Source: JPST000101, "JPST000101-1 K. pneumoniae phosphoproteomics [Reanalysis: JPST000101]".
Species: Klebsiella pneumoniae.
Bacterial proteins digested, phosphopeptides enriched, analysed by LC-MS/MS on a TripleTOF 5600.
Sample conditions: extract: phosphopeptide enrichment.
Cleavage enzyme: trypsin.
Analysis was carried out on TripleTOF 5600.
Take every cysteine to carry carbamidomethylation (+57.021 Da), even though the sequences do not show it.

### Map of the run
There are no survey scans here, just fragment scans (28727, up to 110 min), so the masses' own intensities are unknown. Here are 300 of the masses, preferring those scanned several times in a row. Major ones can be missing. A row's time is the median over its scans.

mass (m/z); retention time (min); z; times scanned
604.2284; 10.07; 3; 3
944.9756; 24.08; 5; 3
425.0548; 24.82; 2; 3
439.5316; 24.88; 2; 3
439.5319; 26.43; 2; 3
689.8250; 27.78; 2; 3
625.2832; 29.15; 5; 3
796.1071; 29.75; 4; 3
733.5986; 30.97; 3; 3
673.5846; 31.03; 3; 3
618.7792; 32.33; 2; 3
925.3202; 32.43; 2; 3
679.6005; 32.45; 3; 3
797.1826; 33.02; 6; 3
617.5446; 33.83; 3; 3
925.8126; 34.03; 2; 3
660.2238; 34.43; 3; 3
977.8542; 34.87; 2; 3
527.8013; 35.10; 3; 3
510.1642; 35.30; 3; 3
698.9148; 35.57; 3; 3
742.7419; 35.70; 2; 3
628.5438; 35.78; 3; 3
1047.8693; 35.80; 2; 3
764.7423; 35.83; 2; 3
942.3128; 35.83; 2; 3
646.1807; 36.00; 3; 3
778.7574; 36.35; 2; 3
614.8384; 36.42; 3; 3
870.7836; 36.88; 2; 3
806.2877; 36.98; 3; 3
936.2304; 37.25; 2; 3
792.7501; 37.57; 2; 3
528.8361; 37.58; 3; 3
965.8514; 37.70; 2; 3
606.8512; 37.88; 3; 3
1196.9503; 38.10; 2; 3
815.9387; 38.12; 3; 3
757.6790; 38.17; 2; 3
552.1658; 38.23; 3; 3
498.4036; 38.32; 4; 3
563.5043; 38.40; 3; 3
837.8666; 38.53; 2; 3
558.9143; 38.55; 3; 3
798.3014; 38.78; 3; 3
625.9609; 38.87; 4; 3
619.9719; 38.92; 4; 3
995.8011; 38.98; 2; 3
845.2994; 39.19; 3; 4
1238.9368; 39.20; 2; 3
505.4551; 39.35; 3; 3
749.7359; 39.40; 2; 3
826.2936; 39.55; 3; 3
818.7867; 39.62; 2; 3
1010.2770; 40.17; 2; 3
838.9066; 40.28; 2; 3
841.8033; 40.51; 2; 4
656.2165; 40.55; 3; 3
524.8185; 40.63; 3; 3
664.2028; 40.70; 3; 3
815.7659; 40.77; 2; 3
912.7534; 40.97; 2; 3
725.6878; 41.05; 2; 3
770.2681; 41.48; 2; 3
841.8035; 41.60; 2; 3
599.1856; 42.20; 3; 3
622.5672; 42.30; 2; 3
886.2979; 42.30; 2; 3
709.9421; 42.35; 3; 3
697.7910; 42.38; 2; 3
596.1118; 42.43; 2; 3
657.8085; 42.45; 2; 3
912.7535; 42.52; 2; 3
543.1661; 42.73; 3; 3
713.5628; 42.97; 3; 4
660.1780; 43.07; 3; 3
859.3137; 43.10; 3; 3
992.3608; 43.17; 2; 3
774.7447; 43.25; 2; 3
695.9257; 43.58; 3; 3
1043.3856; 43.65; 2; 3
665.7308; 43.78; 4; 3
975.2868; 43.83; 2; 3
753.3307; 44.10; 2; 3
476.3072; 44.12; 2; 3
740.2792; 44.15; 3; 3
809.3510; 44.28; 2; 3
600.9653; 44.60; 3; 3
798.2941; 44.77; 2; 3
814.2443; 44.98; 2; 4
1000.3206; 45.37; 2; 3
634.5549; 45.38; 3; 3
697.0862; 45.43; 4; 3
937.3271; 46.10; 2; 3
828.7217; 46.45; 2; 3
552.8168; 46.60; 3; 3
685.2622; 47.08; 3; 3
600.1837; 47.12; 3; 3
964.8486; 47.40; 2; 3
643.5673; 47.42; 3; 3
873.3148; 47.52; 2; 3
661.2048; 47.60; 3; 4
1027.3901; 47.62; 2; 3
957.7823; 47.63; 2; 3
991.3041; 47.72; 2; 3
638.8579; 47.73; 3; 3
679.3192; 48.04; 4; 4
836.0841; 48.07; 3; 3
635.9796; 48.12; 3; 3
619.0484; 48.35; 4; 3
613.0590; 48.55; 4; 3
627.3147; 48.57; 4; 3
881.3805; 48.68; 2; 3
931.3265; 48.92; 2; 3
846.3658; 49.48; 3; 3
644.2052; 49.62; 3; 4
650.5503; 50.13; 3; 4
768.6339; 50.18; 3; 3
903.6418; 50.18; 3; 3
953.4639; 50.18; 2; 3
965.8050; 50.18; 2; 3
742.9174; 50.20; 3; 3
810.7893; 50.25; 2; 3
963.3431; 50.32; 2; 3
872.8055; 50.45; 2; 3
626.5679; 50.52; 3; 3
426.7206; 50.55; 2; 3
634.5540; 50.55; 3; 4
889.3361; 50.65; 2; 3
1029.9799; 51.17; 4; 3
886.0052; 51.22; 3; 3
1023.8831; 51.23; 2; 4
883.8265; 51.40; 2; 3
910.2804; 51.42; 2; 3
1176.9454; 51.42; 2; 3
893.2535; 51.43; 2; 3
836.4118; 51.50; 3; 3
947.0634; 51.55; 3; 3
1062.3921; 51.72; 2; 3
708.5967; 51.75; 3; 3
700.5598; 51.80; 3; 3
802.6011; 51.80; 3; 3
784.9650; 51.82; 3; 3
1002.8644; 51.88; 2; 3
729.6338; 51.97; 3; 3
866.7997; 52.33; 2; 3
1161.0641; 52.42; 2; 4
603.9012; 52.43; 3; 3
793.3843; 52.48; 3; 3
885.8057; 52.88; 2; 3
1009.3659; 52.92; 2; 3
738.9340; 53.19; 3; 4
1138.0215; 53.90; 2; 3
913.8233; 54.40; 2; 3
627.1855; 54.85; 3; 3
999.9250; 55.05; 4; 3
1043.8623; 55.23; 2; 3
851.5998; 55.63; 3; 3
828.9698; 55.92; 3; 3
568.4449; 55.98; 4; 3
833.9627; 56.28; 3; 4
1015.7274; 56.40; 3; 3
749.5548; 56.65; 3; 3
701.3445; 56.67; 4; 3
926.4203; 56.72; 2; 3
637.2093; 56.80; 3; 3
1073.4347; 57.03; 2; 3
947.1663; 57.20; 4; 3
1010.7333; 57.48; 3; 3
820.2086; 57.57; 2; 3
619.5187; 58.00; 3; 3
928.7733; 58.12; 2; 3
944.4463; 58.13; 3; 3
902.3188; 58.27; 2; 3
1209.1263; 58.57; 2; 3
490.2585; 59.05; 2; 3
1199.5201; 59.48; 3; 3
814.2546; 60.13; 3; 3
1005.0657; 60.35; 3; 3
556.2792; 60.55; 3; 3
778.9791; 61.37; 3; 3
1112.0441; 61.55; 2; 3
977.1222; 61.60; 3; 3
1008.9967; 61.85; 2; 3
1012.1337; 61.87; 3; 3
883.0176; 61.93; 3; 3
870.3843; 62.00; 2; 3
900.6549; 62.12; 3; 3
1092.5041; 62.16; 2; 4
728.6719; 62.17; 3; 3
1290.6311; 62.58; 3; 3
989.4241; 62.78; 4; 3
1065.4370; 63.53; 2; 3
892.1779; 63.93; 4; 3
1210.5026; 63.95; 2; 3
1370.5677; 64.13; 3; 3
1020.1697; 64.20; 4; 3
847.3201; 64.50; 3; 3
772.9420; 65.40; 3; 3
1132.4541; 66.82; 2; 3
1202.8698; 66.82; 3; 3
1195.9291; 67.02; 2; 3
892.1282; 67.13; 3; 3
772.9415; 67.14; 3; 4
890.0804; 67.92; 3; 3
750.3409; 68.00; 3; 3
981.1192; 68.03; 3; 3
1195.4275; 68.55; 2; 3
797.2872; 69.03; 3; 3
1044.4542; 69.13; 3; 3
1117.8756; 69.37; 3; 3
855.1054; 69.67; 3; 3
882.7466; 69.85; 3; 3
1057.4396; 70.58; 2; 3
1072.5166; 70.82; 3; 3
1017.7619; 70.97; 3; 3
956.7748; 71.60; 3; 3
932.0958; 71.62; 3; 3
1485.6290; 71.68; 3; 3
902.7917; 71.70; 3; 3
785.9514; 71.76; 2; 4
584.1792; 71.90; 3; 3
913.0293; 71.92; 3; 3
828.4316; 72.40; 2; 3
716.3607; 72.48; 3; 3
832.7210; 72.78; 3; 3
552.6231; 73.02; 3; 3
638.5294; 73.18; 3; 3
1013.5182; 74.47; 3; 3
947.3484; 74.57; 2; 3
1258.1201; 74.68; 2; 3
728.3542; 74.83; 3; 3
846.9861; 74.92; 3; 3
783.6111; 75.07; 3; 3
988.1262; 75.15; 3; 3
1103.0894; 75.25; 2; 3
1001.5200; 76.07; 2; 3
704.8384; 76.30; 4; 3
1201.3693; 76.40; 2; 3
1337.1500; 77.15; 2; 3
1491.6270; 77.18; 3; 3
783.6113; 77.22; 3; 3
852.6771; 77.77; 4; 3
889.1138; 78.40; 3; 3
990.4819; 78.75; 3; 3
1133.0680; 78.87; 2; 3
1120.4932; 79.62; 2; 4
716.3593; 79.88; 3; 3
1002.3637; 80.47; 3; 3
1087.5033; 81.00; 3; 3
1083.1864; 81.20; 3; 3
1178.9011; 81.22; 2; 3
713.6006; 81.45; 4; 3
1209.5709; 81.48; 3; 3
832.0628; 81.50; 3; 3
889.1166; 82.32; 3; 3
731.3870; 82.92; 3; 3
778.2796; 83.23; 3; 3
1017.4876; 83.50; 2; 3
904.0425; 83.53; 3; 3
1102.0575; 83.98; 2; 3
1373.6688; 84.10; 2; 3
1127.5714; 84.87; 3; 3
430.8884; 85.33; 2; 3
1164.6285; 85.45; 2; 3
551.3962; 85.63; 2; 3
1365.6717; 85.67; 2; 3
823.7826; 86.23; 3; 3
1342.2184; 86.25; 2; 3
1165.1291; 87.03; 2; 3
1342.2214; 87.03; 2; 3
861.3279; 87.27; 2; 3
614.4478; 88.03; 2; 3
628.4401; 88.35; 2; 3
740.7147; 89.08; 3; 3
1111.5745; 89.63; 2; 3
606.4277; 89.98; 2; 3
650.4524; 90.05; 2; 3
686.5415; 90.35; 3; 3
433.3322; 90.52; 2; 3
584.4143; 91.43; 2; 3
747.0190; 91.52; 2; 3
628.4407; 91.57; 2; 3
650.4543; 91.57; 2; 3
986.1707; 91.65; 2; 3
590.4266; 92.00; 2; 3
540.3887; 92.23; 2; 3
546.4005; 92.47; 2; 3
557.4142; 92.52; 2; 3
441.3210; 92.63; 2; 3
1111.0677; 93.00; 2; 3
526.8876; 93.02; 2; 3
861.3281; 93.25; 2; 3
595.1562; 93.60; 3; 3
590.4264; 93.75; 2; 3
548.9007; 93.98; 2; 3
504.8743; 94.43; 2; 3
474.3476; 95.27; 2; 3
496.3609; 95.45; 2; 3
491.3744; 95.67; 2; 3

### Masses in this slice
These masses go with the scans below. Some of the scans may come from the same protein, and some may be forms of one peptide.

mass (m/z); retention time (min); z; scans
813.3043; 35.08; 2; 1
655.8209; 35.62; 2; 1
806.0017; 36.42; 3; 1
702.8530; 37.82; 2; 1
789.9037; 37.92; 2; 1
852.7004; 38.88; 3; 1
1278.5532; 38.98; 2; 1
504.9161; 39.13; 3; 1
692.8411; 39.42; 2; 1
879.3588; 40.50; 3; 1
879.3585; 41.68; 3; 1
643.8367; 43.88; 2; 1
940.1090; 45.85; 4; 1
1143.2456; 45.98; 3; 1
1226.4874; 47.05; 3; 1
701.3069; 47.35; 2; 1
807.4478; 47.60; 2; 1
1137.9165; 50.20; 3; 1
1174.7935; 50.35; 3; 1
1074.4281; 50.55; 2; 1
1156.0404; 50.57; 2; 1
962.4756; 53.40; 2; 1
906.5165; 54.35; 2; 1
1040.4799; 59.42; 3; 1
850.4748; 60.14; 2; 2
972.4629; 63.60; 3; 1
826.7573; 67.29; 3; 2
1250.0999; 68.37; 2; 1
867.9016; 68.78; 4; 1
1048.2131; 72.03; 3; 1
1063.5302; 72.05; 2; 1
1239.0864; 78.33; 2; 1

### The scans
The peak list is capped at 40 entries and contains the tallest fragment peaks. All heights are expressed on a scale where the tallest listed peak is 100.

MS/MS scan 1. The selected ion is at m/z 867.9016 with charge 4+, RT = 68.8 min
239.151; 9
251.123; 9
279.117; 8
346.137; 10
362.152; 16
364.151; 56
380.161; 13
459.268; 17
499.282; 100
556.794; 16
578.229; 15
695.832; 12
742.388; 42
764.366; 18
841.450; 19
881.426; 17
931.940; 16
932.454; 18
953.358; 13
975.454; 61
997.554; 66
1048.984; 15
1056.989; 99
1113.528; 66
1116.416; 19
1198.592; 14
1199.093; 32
Annotated peaks:
- 251.12: int(FM-CO)
- 279.12: int(FM)
- 346.14: b3-H2O
- 362.15: int(FMT-H2O)
- 364.15: b3
- 380.16: int(FMT)
- 459.27: y4
- 499.28: y9 2+
- 556.79: y10 2+
- 578.23: b5-H2O
- 695.83: y12 2+
- 742.39: y7
- 764.37: y13 2+
- 881.43: y15 2+
- 931.94: y16 2+
- 975.45: y17 2+
- 997.55: y9
- 1056.99: y18 2+
- 1113.53: y19 2+
- 1198.59: y21 2+
- 1199.09: y21 2+ 13C
Peptide candidates:
1. SEFMTMTSGTGLLYSTFSHYDDVRPGEVGQR (90%)

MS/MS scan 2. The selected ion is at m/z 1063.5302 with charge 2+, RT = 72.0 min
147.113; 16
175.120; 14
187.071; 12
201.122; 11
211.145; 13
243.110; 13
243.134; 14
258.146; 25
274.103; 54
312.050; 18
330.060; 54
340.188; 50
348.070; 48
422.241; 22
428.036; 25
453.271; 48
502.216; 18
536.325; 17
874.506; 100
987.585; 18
Annotated peaks:
- 147.11: y1
- 187.07: int(GE)
- 211.15: int(LP)
- 243.11: int(NQ)
- 243.13: int(EL)
- 258.15: y2-NH3
- 274.10: b3
- 340.19: int(PIE)
- 422.24: y3
- 453.27: int(LPIE)
- 502.22: b5
- 874.51: y7
- 987.59: y8
Peptide candidates:
1. SGELDMTYNQLPIELFQK (90%)

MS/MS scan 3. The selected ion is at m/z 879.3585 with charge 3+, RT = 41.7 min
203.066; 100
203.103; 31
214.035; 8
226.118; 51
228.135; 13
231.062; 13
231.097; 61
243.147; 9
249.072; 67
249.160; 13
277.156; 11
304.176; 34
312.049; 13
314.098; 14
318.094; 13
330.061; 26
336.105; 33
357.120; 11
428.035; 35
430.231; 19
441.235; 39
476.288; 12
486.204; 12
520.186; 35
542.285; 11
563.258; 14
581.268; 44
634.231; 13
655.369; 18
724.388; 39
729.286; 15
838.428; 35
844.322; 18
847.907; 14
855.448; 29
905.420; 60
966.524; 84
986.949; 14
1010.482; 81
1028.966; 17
Annotated peaks:
- 203.07: int(SD)
- 203.10: int(TE-CO)
- 226.12: int(PQ)
- 231.06: y2-H2O
- 231.10: int(TE)
- 243.15: int(GGK)
- 249.07: y2
- 304.18: b2
- 318.09: y3-H2O
- 336.11: y3
- 441.24: b3
- 486.20: int(PQME)
- 542.29: b4
- 655.37: b5
- 724.39: b6-H3PO4
- 838.43: b8-H3PO4
- 847.91: b16-H3PO4 2+
- 905.42: b17-H3PO4 2+
- 966.52: b9-H3PO4
- 986.95: b18-H3PO4 2+
Peptide candidates:
1. RFHTLS[+79.9663]GGKPQMEGADDYTESDD (98%)

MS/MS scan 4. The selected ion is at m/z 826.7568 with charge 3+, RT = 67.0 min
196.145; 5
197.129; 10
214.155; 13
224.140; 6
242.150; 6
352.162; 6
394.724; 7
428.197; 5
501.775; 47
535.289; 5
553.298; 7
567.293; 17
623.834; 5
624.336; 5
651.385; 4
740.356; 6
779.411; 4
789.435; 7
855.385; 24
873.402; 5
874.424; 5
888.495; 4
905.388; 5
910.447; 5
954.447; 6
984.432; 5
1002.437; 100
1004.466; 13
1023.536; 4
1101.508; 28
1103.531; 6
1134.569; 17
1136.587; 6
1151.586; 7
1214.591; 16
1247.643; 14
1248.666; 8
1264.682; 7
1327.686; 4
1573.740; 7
Annotated peaks:
- 197.13: int(VP)
- 214.16: a2
- 224.14: b2-H2O
- 242.15: b2
- 352.16: int(HVD)
- 394.72: b7-H2O 2+
- 501.78: b9-H2O 2+
- 553.30: b5-NH3
- 567.29: b10-H2O 2+
- 623.83: b11-H2O 2+
- 624.34: b11-NH3 2+
- 651.39: b6-H2O
- 740.36: int(PLRDEE)
- 789.44: b7-NH3
- 888.50: b8-NH3
- 905.39: y7
- 984.43: y8-H2O
- 1002.44: y8
- 1101.51: y9
- 1134.57: b10-NH3
- 1151.59: b10
- 1214.59: y10
- 1247.64: b11-NH3
- 1264.68: b11
- 1327.69: y11
- 1573.74: y13
Peptide candidates:
1. QLINTVHVDMLIVPLRDEEDE (90%)

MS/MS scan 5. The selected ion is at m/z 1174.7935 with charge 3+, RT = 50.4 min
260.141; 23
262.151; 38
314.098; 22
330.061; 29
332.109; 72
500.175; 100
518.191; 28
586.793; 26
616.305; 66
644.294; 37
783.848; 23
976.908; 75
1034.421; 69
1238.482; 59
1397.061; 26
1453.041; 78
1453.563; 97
Annotated peaks:
- 262.15: y2
- 314.10: b3-H2O
- 332.11: b3
- 500.18: b4-H2O
- 518.19: b4
- 586.79: y10 2+
- 616.31: y5
- 644.29: y11 2+
- 976.91: y16 2+
- 1034.42: y17 2+
- 1453.04: y24 2+
Peptide candidates:
1. DDTWVDEGEYEDDEEEYDDEEAARPQESR isolated at M+1 (90%)

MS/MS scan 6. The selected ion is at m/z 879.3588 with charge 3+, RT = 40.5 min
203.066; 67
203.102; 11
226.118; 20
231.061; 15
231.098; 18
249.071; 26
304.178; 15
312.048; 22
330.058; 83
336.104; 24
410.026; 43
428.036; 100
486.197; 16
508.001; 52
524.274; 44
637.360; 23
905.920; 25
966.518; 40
Same precursor as scan 3. A modification may sit on another residue here, which would move the fragments between the two sites. Recurring here: that scan's b2, y2 and y3.
Annotated peaks:
- 231.06: y2-H2O
- 249.07: y2
- 304.18: b2
- 336.10: y3
- 524.27: b4-H3PO4
- 637.36: b5-H3PO4
- 966.52: b9-H3PO4
Peptide candidates:
1. RFHT[+79.9663]LSGGKPQMEGADDYTESDD (80%)
2. RFHTLS[+79.9663]GGKPQMEGADDYTESDD (10%)
Too few site-determining ions to place the modification firmly.

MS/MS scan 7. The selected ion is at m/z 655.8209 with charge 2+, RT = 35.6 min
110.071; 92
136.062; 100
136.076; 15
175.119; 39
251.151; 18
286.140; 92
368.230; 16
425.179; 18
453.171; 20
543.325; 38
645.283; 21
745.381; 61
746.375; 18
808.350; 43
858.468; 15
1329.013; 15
Annotated peaks:
- 110.07: imm H
- 175.12: y1
- 251.15: int(HL)
- 368.23: y3-NH3
- 425.18: a4
- 453.17: b4
- 543.33: y5
- 745.38: y7
- 858.47: y8
Peptide candidates:
1. DAEHLSDGTPLR (90%)

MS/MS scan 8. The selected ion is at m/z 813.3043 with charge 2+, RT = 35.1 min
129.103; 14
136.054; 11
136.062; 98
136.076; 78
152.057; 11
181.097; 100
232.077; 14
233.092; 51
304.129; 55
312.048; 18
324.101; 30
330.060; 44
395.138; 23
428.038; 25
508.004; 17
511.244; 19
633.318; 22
Annotated peaks:
- 129.10: y1-H2O
- 136.08: imm Y
- 324.10: b2
- 395.14: b3
- 633.32: y6
Peptide candidates:
1. YCAYCCDSDGNLK (90%)

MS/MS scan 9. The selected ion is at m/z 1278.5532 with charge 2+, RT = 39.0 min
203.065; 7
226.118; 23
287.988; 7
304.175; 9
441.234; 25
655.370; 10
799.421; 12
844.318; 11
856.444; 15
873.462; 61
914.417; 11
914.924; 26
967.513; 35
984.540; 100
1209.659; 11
Relative to scan 3, this peptide measures about 79.96 Da lighter. Recurring here: that scan's b2, b3 and b5.
Annotated peaks:
- 203.07: int(SD)
- 226.12: int(PQ)
- 304.18: b2
- 441.23: b3
- 655.37: b5
- 799.42: b7
- 856.44: b8
- 914.42: b17 2+
- 967.51: b9-NH3
- 984.54: b9
- 1209.66: b11
Peptide candidates:
1. RFHTLSGGKPQMEGADDYTESDD (90%)

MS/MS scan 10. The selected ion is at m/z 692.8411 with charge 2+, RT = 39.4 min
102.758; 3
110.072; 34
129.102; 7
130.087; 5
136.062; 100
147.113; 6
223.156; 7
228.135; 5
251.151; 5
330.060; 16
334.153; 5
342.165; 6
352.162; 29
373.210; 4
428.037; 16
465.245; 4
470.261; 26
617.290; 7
Annotated peaks:
- 110.07: imm H
- 129.10: y1-H2O
- 130.09: y1-NH3
- 147.11: y1
- 334.15: b3-H2O
- 352.16: b3
- 373.21: y3
- 465.25: b4
- 470.26: y4
Peptide candidates:
1. DVHIEGYTPPEK (90%)

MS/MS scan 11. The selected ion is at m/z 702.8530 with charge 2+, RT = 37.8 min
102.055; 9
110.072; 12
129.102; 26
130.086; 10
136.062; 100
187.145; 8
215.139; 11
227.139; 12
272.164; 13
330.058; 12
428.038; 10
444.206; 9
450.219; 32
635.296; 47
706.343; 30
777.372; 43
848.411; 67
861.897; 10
Annotated peaks:
- 102.06: imm E
- 129.10: y1-H2O
- 130.09: y1-NH3
- 187.15: int(LT-CO)
- 215.14: int(LT)
- 444.21: b5
- 450.22: y4
- 635.30: y6
- 706.34: y7
- 777.37: y8
- 848.41: y9
Peptide candidates:
1. GDLTGIAAAGQSSEK (90%)

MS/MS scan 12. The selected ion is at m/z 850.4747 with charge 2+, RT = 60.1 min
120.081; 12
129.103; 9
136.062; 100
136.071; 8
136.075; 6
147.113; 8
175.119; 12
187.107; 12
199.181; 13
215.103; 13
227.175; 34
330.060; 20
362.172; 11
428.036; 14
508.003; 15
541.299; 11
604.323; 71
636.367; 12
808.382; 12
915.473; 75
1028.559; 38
Annotated peaks:
- 175.12: y1
- 187.11: int(SV)
- 199.18: a2
- 215.10: int(VD)
- 227.18: b2
- 604.32: y5
- 915.47: y8
- 1028.56: y9
Peptide candidates:
1. ILATSSVIPVDGLCVR (90%)

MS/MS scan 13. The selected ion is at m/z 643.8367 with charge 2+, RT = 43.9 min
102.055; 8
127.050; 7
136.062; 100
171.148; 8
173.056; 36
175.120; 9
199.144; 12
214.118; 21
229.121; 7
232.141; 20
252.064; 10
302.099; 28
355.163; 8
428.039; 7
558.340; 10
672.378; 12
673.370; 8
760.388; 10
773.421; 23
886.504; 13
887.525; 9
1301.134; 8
Annotated peaks:
- 102.06: imm E
- 173.06: b2
- 175.12: y1
- 229.12: int(EV)
- 232.14: y2
- 302.10: b3
- 558.34: y6
- 672.38: y7
- 773.42: y8
- 886.50: y9
Peptide candidates:
1. GDEVLTNGGLVGR (99%)

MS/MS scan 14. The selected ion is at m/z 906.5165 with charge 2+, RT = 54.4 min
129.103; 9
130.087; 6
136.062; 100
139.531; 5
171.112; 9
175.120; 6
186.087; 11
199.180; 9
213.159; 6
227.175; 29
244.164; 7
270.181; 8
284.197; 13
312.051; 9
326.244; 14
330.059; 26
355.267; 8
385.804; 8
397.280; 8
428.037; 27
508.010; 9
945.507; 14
Annotated peaks:
- 129.10: y1-H2O
- 130.09: y1-NH3
- 199.18: a2
- 227.18: b2
- 270.18: int(VAV)
- 284.20: int(LVA)
- 326.24: b3
- 397.28: b4
- 945.51: y10
Peptide candidates:
1. ILVAVGNVTGVGQVSDGVK (60%)

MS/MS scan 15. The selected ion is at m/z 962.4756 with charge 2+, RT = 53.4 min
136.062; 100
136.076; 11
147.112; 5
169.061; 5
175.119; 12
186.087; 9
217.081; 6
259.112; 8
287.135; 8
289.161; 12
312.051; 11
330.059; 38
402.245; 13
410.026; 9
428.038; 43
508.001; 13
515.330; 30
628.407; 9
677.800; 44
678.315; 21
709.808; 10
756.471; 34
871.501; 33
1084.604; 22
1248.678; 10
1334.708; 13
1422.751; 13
Annotated peaks:
- 136.08: imm Y
- 169.06: b2-NH3
- 175.12: y1
- 186.09: b2
- 287.14: b3
- 289.16: y2
- 402.25: y3
- 515.33: y4
- 628.41: y5
- 756.47: y6
- 871.50: y7
- 1084.60: y9
- 1334.71: y11
Peptide candidates:
1. ANTDTSSYNVDQIIINR (99%)

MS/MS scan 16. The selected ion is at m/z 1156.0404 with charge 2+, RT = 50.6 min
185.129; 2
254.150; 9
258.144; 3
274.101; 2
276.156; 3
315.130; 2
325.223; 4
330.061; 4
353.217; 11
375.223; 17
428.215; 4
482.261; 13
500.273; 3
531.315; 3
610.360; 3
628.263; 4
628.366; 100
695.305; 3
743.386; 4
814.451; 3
Annotated peaks:
- 185.13: b2
- 254.15: int(PGV)
- 258.14: y2-H2O
- 276.16: y2
- 315.13: int(AAGD)
- 353.22: int(PGVV)
- 375.22: y3
- 428.22: b5
- 482.26: int(PGVVE)
- 531.32: y5
- 610.36: y6-H2O
- 628.37: y6
Peptide candidates:
1. IAAGDTSNLGDTS[+79.9663]TLADPGVVEK (25%)
2. IAAGDTSNLGDTST[+79.9663]LADPGVVEK (20%)
3. IAAGDTS[+79.9663]NLGDTSTLADPGVVEK (15%)
4. IAAGDTSNLGDT[+79.9663]STLADPGVVEK (15%)
Too few site-determining ions to place the modification firmly.

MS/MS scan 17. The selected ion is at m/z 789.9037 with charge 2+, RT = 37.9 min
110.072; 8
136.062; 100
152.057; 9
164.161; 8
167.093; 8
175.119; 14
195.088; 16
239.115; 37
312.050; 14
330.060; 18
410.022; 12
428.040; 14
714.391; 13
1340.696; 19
Annotated peaks:
- 110.07: imm H
- 175.12: y1
- 239.12: b2
- 714.39: y7
- 1340.70: y14
Peptide candidates:
1. THGEGGNLVGSPLQGR (60%)

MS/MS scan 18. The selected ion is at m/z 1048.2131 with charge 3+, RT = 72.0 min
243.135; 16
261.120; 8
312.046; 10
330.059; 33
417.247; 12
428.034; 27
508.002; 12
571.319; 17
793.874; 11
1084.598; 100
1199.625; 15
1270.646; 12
Annotated peaks:
- 243.14: b2
- 417.25: y3
- 571.32: b5
- 1084.60: y10
- 1199.63: y11
- 1270.65: y12
Peptide candidates:
1. ELLSQMGQLHNHVAAELADPASAILDIER isolated at M+1 (55%)

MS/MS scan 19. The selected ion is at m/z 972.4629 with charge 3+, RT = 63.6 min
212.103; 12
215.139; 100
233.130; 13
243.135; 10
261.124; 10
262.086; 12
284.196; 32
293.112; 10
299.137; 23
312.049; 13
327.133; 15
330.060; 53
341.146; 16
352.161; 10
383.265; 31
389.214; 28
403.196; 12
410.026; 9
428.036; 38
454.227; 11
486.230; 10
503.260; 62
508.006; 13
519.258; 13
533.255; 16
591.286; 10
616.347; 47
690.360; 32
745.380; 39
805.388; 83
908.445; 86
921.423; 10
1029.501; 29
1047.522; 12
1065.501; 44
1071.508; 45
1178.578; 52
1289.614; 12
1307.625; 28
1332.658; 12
Annotated peaks:
- 212.10: int(PN)
- 215.14: a2
- 233.13: int(PY-CO)
- 243.14: b2
- 261.12: int(PY)
- 262.09: int(CT)
- 293.11: int(YE)
- 299.14: int(YY-CO)
- 327.13: int(YY)
- 341.15: int(PNE)
- 352.16: int(HVD)
- 389.21: y3
- 454.23: b4
- 486.23: y4-NH3
- 503.26: y4
- 591.29: int(PNELH)
- 616.35: y5
- 690.36: int(PNELHV)
- 745.38: y6
- 908.45: y7
- 1029.50: b9-H2O
- 1047.52: b9
- 1071.51: y8
- 1289.61: b11-H2O
- 1307.63: b11
Peptide candidates:
1. EIPNELHVDPYLCTYYYEINNQK (90%)

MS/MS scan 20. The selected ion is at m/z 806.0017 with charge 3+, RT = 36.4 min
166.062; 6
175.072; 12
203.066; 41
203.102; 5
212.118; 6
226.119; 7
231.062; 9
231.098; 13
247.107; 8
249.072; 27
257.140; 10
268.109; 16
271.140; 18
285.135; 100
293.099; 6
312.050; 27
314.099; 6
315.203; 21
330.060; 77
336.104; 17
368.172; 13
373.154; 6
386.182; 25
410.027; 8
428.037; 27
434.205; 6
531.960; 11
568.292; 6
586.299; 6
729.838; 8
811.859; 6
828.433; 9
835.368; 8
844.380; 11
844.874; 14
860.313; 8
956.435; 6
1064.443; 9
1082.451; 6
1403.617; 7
Annotated peaks:
- 231.06: y2-H2O
- 249.07: y2
- 257.14: a2
- 285.14: b2
- 336.10: y3
- 368.17: b3-H2O
- 373.15: int(PQM[+15.9949])
- 386.18: b3
- 568.29: b5-H2O
- 586.30: b5
- 828.43: b8
- 835.37: b16-H2O 2+
- 844.38: b16 2+
Peptide candidates:
1. FHTLSGGKPQM[+15.9949]EGADDYTESDD (90%)

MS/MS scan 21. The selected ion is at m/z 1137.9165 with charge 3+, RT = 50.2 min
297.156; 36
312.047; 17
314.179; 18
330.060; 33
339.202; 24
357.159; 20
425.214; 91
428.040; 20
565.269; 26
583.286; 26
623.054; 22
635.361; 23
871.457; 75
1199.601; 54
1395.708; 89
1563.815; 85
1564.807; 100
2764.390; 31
Annotated peaks:
- 297.16: int(APQ)
- 339.20: int(QPI)
- 357.16: int(QPM)
- 425.21: int(PQAQ)
- 565.27: b6-H2O
- 583.29: b6
- 871.46: y8
- 1199.60: y11
- 1395.71: y13
- 1563.82: y15
- 1564.81: y15 13C
Peptide candidates:
1. SAPQAQPIQPMQTQTIQPAPVAQEPVQTVN[+0.9840]GR (60%)

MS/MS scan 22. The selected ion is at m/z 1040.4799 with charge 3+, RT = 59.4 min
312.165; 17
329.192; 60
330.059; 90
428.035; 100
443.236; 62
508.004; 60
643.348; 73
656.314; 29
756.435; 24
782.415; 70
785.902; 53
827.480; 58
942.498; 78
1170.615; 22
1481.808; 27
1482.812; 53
Annotated peaks:
- 312.17: y3-NH3
- 329.19: y3
- 443.24: y4
- 643.35: y6
- 756.44: y7
- 827.48: y8
- 942.50: y9
- 1170.62: y11
- 1481.81: y14
- 1482.81: y14 13C
Peptide candidates:
1. SHWSEQQQTTEAGS[+79.9663]PTLEVDALSLNPGR isolated at M+1 (45%)
2. SHWS[+79.9663]EQQQTTEAGSPTLEVDALSLNPGR isolated at M+1 (15%)
3. S[+79.9663]HWSEQQQTTEAGSPTLEVDALSLNPGR isolated at M+1 (15%)
4. SHWSEQQQT[+79.9663]TEAGSPTLEVDALSLNPGR isolated at M+1 (5%)
Too few site-determining ions to place the modification firmly.

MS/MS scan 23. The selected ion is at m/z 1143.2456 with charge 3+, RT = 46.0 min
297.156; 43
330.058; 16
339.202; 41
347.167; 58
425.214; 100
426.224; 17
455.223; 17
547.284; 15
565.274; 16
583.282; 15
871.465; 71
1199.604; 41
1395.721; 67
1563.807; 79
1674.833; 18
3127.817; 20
Annotated peaks:
- 297.16: int(APQ)
- 339.20: int(QPI)
- 347.17: y3
- 425.21: int(PQAQ)
- 455.22: b5
- 547.28: y5
- 565.27: b6-H2O
- 583.28: b6
- 871.47: y8
- 1199.60: y11
- 1395.72: y13
- 1563.81: y15
- 1674.83: y16-NH3
Peptide candidates:
1. SAPQAQPIQPM[+15.9949]QTQTIQPAPVAQEPVQTVN[+0.9840]GR (85%)

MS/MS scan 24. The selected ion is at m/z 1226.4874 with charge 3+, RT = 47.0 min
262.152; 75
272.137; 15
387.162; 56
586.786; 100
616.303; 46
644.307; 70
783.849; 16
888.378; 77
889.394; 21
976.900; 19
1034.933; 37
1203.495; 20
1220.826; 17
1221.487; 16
Annotated peaks:
- 262.15: y2
- 272.14: b2
- 387.16: b3
- 586.79: y10 2+
- 616.30: y5
- 644.31: y11 2+
- 888.38: b7
- 976.90: y16 2+
- 1203.50: b10
- 1220.83: parent-NH3 3+
Peptide candidates:
1. RDDTWVDEGEYEDDEEEYDDEEAARPQESR (90%)

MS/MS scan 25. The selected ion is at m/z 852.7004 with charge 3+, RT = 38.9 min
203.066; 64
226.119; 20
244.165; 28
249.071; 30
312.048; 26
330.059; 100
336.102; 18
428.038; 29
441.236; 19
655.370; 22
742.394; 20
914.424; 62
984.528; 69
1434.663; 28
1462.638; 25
Same neutral mass as scan 9, in a different charge state and at about the same time. Recurring here: scan 9's b3, b5, b9 and b17 2+.
Annotated peaks:
- 203.07: int(SD)
- 226.12: int(PQ)
- 249.07: y2
- 336.10: y3
- 441.24: b3
- 655.37: b5
- 742.39: b6
- 914.42: b17 2+
- 984.53: b9
Peptide candidates:
1. RFHTLSGGKPQMEGADDYTESDD (90%)

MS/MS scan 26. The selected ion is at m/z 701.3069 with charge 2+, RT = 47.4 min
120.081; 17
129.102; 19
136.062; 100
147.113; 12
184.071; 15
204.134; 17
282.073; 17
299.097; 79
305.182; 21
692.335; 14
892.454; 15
Annotated peaks:
- 129.10: y1-H2O
- 147.11: y1
- 184.07: b2-H3PO4
- 204.13: y2
- 299.10: b3-H3PO4
- 305.18: y3
- 692.34: y6
- 892.45: y8
Peptide candidates:
1. S[+79.9663]NDLTVNCLTGK (99%)

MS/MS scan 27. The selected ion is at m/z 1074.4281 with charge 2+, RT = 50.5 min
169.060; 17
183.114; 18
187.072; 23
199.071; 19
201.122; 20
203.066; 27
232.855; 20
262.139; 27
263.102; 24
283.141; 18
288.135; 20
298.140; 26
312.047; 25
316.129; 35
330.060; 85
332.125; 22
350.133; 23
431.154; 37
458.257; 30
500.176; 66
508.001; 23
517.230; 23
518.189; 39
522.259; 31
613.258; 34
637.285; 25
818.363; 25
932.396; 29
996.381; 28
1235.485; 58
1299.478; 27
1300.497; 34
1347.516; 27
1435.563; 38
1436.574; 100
Annotated peaks:
- 169.06: b2-H2O
- 187.07: b2
- 262.14: y2
- 316.13: b3-H2O
- 332.13: int(FDS-H2O)
- 350.13: int(FDS)
- 431.15: b4-H2O
- 458.26: y4-CH4SO
- 518.19: b5-H2O
- 522.26: y4
- 637.29: y5
- 996.38: y8
- 1235.49: y11-CH4SO
- 1299.48: y11
- 1435.56: y13-CH4SO
Peptide candidates:
1. EGFDSLAESSEDEDDM[+15.9949]LDK (90%)

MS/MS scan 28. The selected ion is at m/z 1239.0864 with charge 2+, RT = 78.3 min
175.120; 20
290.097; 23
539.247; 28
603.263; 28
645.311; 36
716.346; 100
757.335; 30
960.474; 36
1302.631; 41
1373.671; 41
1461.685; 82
Annotated peaks:
- 175.12: y1
- 645.31: y5
- 716.35: y6
- 757.34: b8-H2O
- 960.47: y8
- 1302.63: y11
- 1373.67: y12
Peptide candidates:
1. ATSSDLAEIESALNDMIANNQNR (90%)

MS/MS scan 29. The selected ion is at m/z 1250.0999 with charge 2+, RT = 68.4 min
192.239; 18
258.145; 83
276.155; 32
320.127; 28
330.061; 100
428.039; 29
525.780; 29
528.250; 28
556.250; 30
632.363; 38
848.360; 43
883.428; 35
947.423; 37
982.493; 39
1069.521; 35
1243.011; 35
Annotated peaks:
- 258.15: y2-H2O
- 276.16: y2
- 320.13: b3
- 556.25: b5-CH4SO
- 632.36: y6
- 848.36: b7
- 883.43: b8-CH4SO
- 947.42: b8
- 982.49: b9-CH4SO
Peptide candidates:
1. AM[+15.9949]TYHLDVVSAEQQMFSGLVEK (60%)

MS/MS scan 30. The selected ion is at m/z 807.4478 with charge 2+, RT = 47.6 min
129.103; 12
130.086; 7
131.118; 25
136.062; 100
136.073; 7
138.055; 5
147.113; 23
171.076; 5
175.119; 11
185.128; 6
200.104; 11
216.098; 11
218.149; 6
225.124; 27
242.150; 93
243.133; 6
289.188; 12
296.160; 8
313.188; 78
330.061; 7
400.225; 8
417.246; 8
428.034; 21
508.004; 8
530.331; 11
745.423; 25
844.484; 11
Annotated peaks:
- 129.10: y1-H2O
- 130.09: y1-NH3
- 147.11: y1
- 185.13: int(AL)
- 200.10: int(QA)
- 216.10: int(SQ)
- 218.15: y2
- 225.12: b2-NH3
- 242.15: b2
- 243.13: int(LE)
- 289.19: y3
- 296.16: b3-NH3
- 313.19: b3
- 417.25: y4
- 530.33: y5
- 745.42: y7
- 844.48: y8
Peptide candidates:
1. IQALESQVSQLQAAK (99%)

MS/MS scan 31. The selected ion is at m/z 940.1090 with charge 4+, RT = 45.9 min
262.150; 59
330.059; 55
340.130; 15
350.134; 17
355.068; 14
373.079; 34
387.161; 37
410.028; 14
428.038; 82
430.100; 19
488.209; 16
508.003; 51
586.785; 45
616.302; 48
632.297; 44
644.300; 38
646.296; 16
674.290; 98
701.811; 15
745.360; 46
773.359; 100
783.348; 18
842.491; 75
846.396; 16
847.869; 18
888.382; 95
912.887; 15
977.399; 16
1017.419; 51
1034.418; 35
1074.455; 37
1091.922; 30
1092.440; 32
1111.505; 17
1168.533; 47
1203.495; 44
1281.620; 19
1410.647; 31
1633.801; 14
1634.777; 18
Relative to scan 24, the neutral mass is about 79.97 Da heavier. Shared peaks include scan 24's b3, b7, b10, y2, y5, y10 2+ and y11 2+.
Annotated peaks:
- 262.15: y2
- 355.07: int(EY[+79.9663]-H2O)
- 373.08: int(EY[+79.9663])
- 387.16: b3
- 430.10: int(GEY[+79.9663])
- 488.21: b4
- 586.79: y10 2+
- 616.30: y5
- 644.30: y11 2+
- 646.30: a5
- 674.29: b5
- 701.81: y12 2+
- 745.36: a6
- 773.36: b6
- 783.35: y13 2+
- 847.87: y14 2+
- 888.38: b7
- 1017.42: b8
- 1034.42: y17 2+
- 1074.46: b9
- 1091.92: y18 2+
- 1203.50: b10
Peptide candidates:
1. RDDTWVDEGEY[+79.9663]EDDEEEYDDEEAARPQESR (99%)

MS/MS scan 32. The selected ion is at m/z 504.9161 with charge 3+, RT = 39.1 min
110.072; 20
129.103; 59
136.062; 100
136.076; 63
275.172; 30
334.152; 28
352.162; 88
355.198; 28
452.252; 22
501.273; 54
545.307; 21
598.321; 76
Compared with scan 10, the neutral mass is about 128.06 Da heavier. The peaks in common include that scan's b3. Moved by the same mass: scan 10's y1 to 275.17 (y2 here), y3 to 501.27 (y4 here), y4 to 598.32 (y5 here).
Annotated peaks:
- 110.07: imm H
- 136.08: imm Y
- 275.17: y2
- 334.15: b3-H2O
- 352.16: b3
- 355.20: int(PEK)
- 452.25: int(PPEK)
- 501.27: y4
- 598.32: y5
Peptide candidates:
1. DVHIEGYTPPEKQ (90%)

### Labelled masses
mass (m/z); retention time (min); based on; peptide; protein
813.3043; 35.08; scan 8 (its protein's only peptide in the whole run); YCAYCCDSDGNLK; Zn-finger protein (A0A332YZM8) (rests on one peptide)
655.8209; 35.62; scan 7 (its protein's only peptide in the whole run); DAEHLSDGTPLR; mmuM (rests on one peptide)
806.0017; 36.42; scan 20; FHTLSGGKPQM[+15.9949]EGADDYTESDD; yifE
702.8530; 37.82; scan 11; GDLTGIAAAGQSSEK; Helicase HerA-like C-terminal domain-containing protein (A0A422ZFW0)
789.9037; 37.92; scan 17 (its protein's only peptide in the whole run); THGEGGNLVGSPLQGR (uncertain); Orotate phosphoribosyltransferase (A0A377TGQ1), if the peptide is right (rests on one peptide)
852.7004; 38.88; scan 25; RFHTLSGGKPQMEGADDYTESDD; yifE
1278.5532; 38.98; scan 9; RFHTLSGGKPQMEGADDYTESDD; yifE
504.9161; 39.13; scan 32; DVHIEGYTPPEKQ; KPN78578_33300
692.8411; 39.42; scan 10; DVHIEGYTPPEK; KPN78578_33300
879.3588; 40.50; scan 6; RFHT[+79.9663]LSGGKPQMEGADDYTESDD (site uncertain); yifE
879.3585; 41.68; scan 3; RFHTLS[+79.9663]GGKPQMEGADDYTESDD; yifE
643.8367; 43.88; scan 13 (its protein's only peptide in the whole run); GDEVLTNGGLVGR; yajC (rests on one peptide)
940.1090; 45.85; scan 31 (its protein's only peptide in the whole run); RDDTWVDEGEY[+79.9663]EDDEEEYDDEEAARPQESR; ftsK (rests on one peptide)
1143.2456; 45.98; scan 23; SAPQAQPIQPM[+15.9949]QTQTIQPAPVAQEPVQTVN[+0.9840]GR; nlpD
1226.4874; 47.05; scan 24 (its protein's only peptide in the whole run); RDDTWVDEGEYEDDEEEYDDEEAARPQESR; ftsK (rests on one peptide)
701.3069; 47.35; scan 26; S[+79.9663]NDLTVNCLTGK; typA
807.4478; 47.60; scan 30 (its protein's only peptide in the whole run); IQALESQVSQLQAAK; Periplasmic ligand-binding sensor protein (A0A377ZH76) (rests on one peptide)
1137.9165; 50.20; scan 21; SAPQAQPIQPMQTQTIQPAPVAQEPVQTVN[+0.9840]GR (uncertain); nlpD, if the peptide is right
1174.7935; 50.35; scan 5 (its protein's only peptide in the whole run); DDTWVDEGEYEDDEEEYDDEEAARPQESR isolated at M+1; ftsK (rests on one peptide)
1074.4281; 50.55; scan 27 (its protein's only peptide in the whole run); EGFDSLAESSEDEDDM[+15.9949]LDK; fdx (rests on one peptide)
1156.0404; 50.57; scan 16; IAAGDTSNLGDTS[+79.9663]TLADPGVVEK (only a guess); acs, if the peptide is right
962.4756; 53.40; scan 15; ANTDTSSYNVDQIIINR; parM
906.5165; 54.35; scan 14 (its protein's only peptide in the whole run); ILVAVGNVTGVGQVSDGVK (uncertain); ygaU, if the peptide is right (rests on one peptide)
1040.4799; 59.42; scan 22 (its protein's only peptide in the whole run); SHWSEQQQTTEAGS[+79.9663]PTLEVDALSLNPGR isolated at M+1 (site uncertain); yycF (rests on one peptide)
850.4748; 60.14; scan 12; ILATSSVIPVDGLCVR; Aspartate-semialdehyde dehydrogenase (A0A2X3C703)
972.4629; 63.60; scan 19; EIPNELHVDPYLCTYYYEINNQK; oppA
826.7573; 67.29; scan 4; QLINTVHVDMLIVPLRDEEDE; uspA
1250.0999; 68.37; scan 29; AM[+15.9949]TYHLDVVSAEQQMFSGLVEK (uncertain); atpC, if the peptide is right
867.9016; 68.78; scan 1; SEFMTMTSGTGLLYSTFSHYDDVRPGEVGQR; typA
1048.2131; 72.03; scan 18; ELLSQMGQLHNHVAAELADPASAILDIER isolated at M+1 (uncertain); Aspartate-semialdehyde dehydrogenase (A0A2X3C703), if the peptide is right
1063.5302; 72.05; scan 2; SGELDMTYNQLPIELFQK; oppA
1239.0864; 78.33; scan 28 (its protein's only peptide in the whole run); ATSSDLAEIESALNDMIANNQNR; dgoR (rests on one peptide)

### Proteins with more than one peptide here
- Scans 1 and 26: 2 peptides of Large ribosomal subunit assembly factor BipA (typA, A0A2X3CQK3). These scans cover residues 453-483 and 530-541 of its 607 residues.
- Scans 2 and 19: 2 peptides of Periplasmic oligopeptide-binding protein OppA (oppA, A0A081LW21). These scans cover residues 265-282 and 286-308 of its 544 residues.
- Scans 3, 6, 9, 20 and 25: 2 peptides of Macrodomain Ori protein (yifE, A6TGF3). These scans cover residues 90-112 of its 112 residues.
- Scans 5, 24 and 31: 2 peptides of DNA translocase FtsK (ftsK, A0A8B4U472). These scans cover residues 207-236 of its 1465 residues.
- Scans 10 and 32: 2 peptides of Probable Fe(2+)-trafficking protein (KPN78578_33300, A6TDX0). These scans cover residues 79-91 of its 91 residues.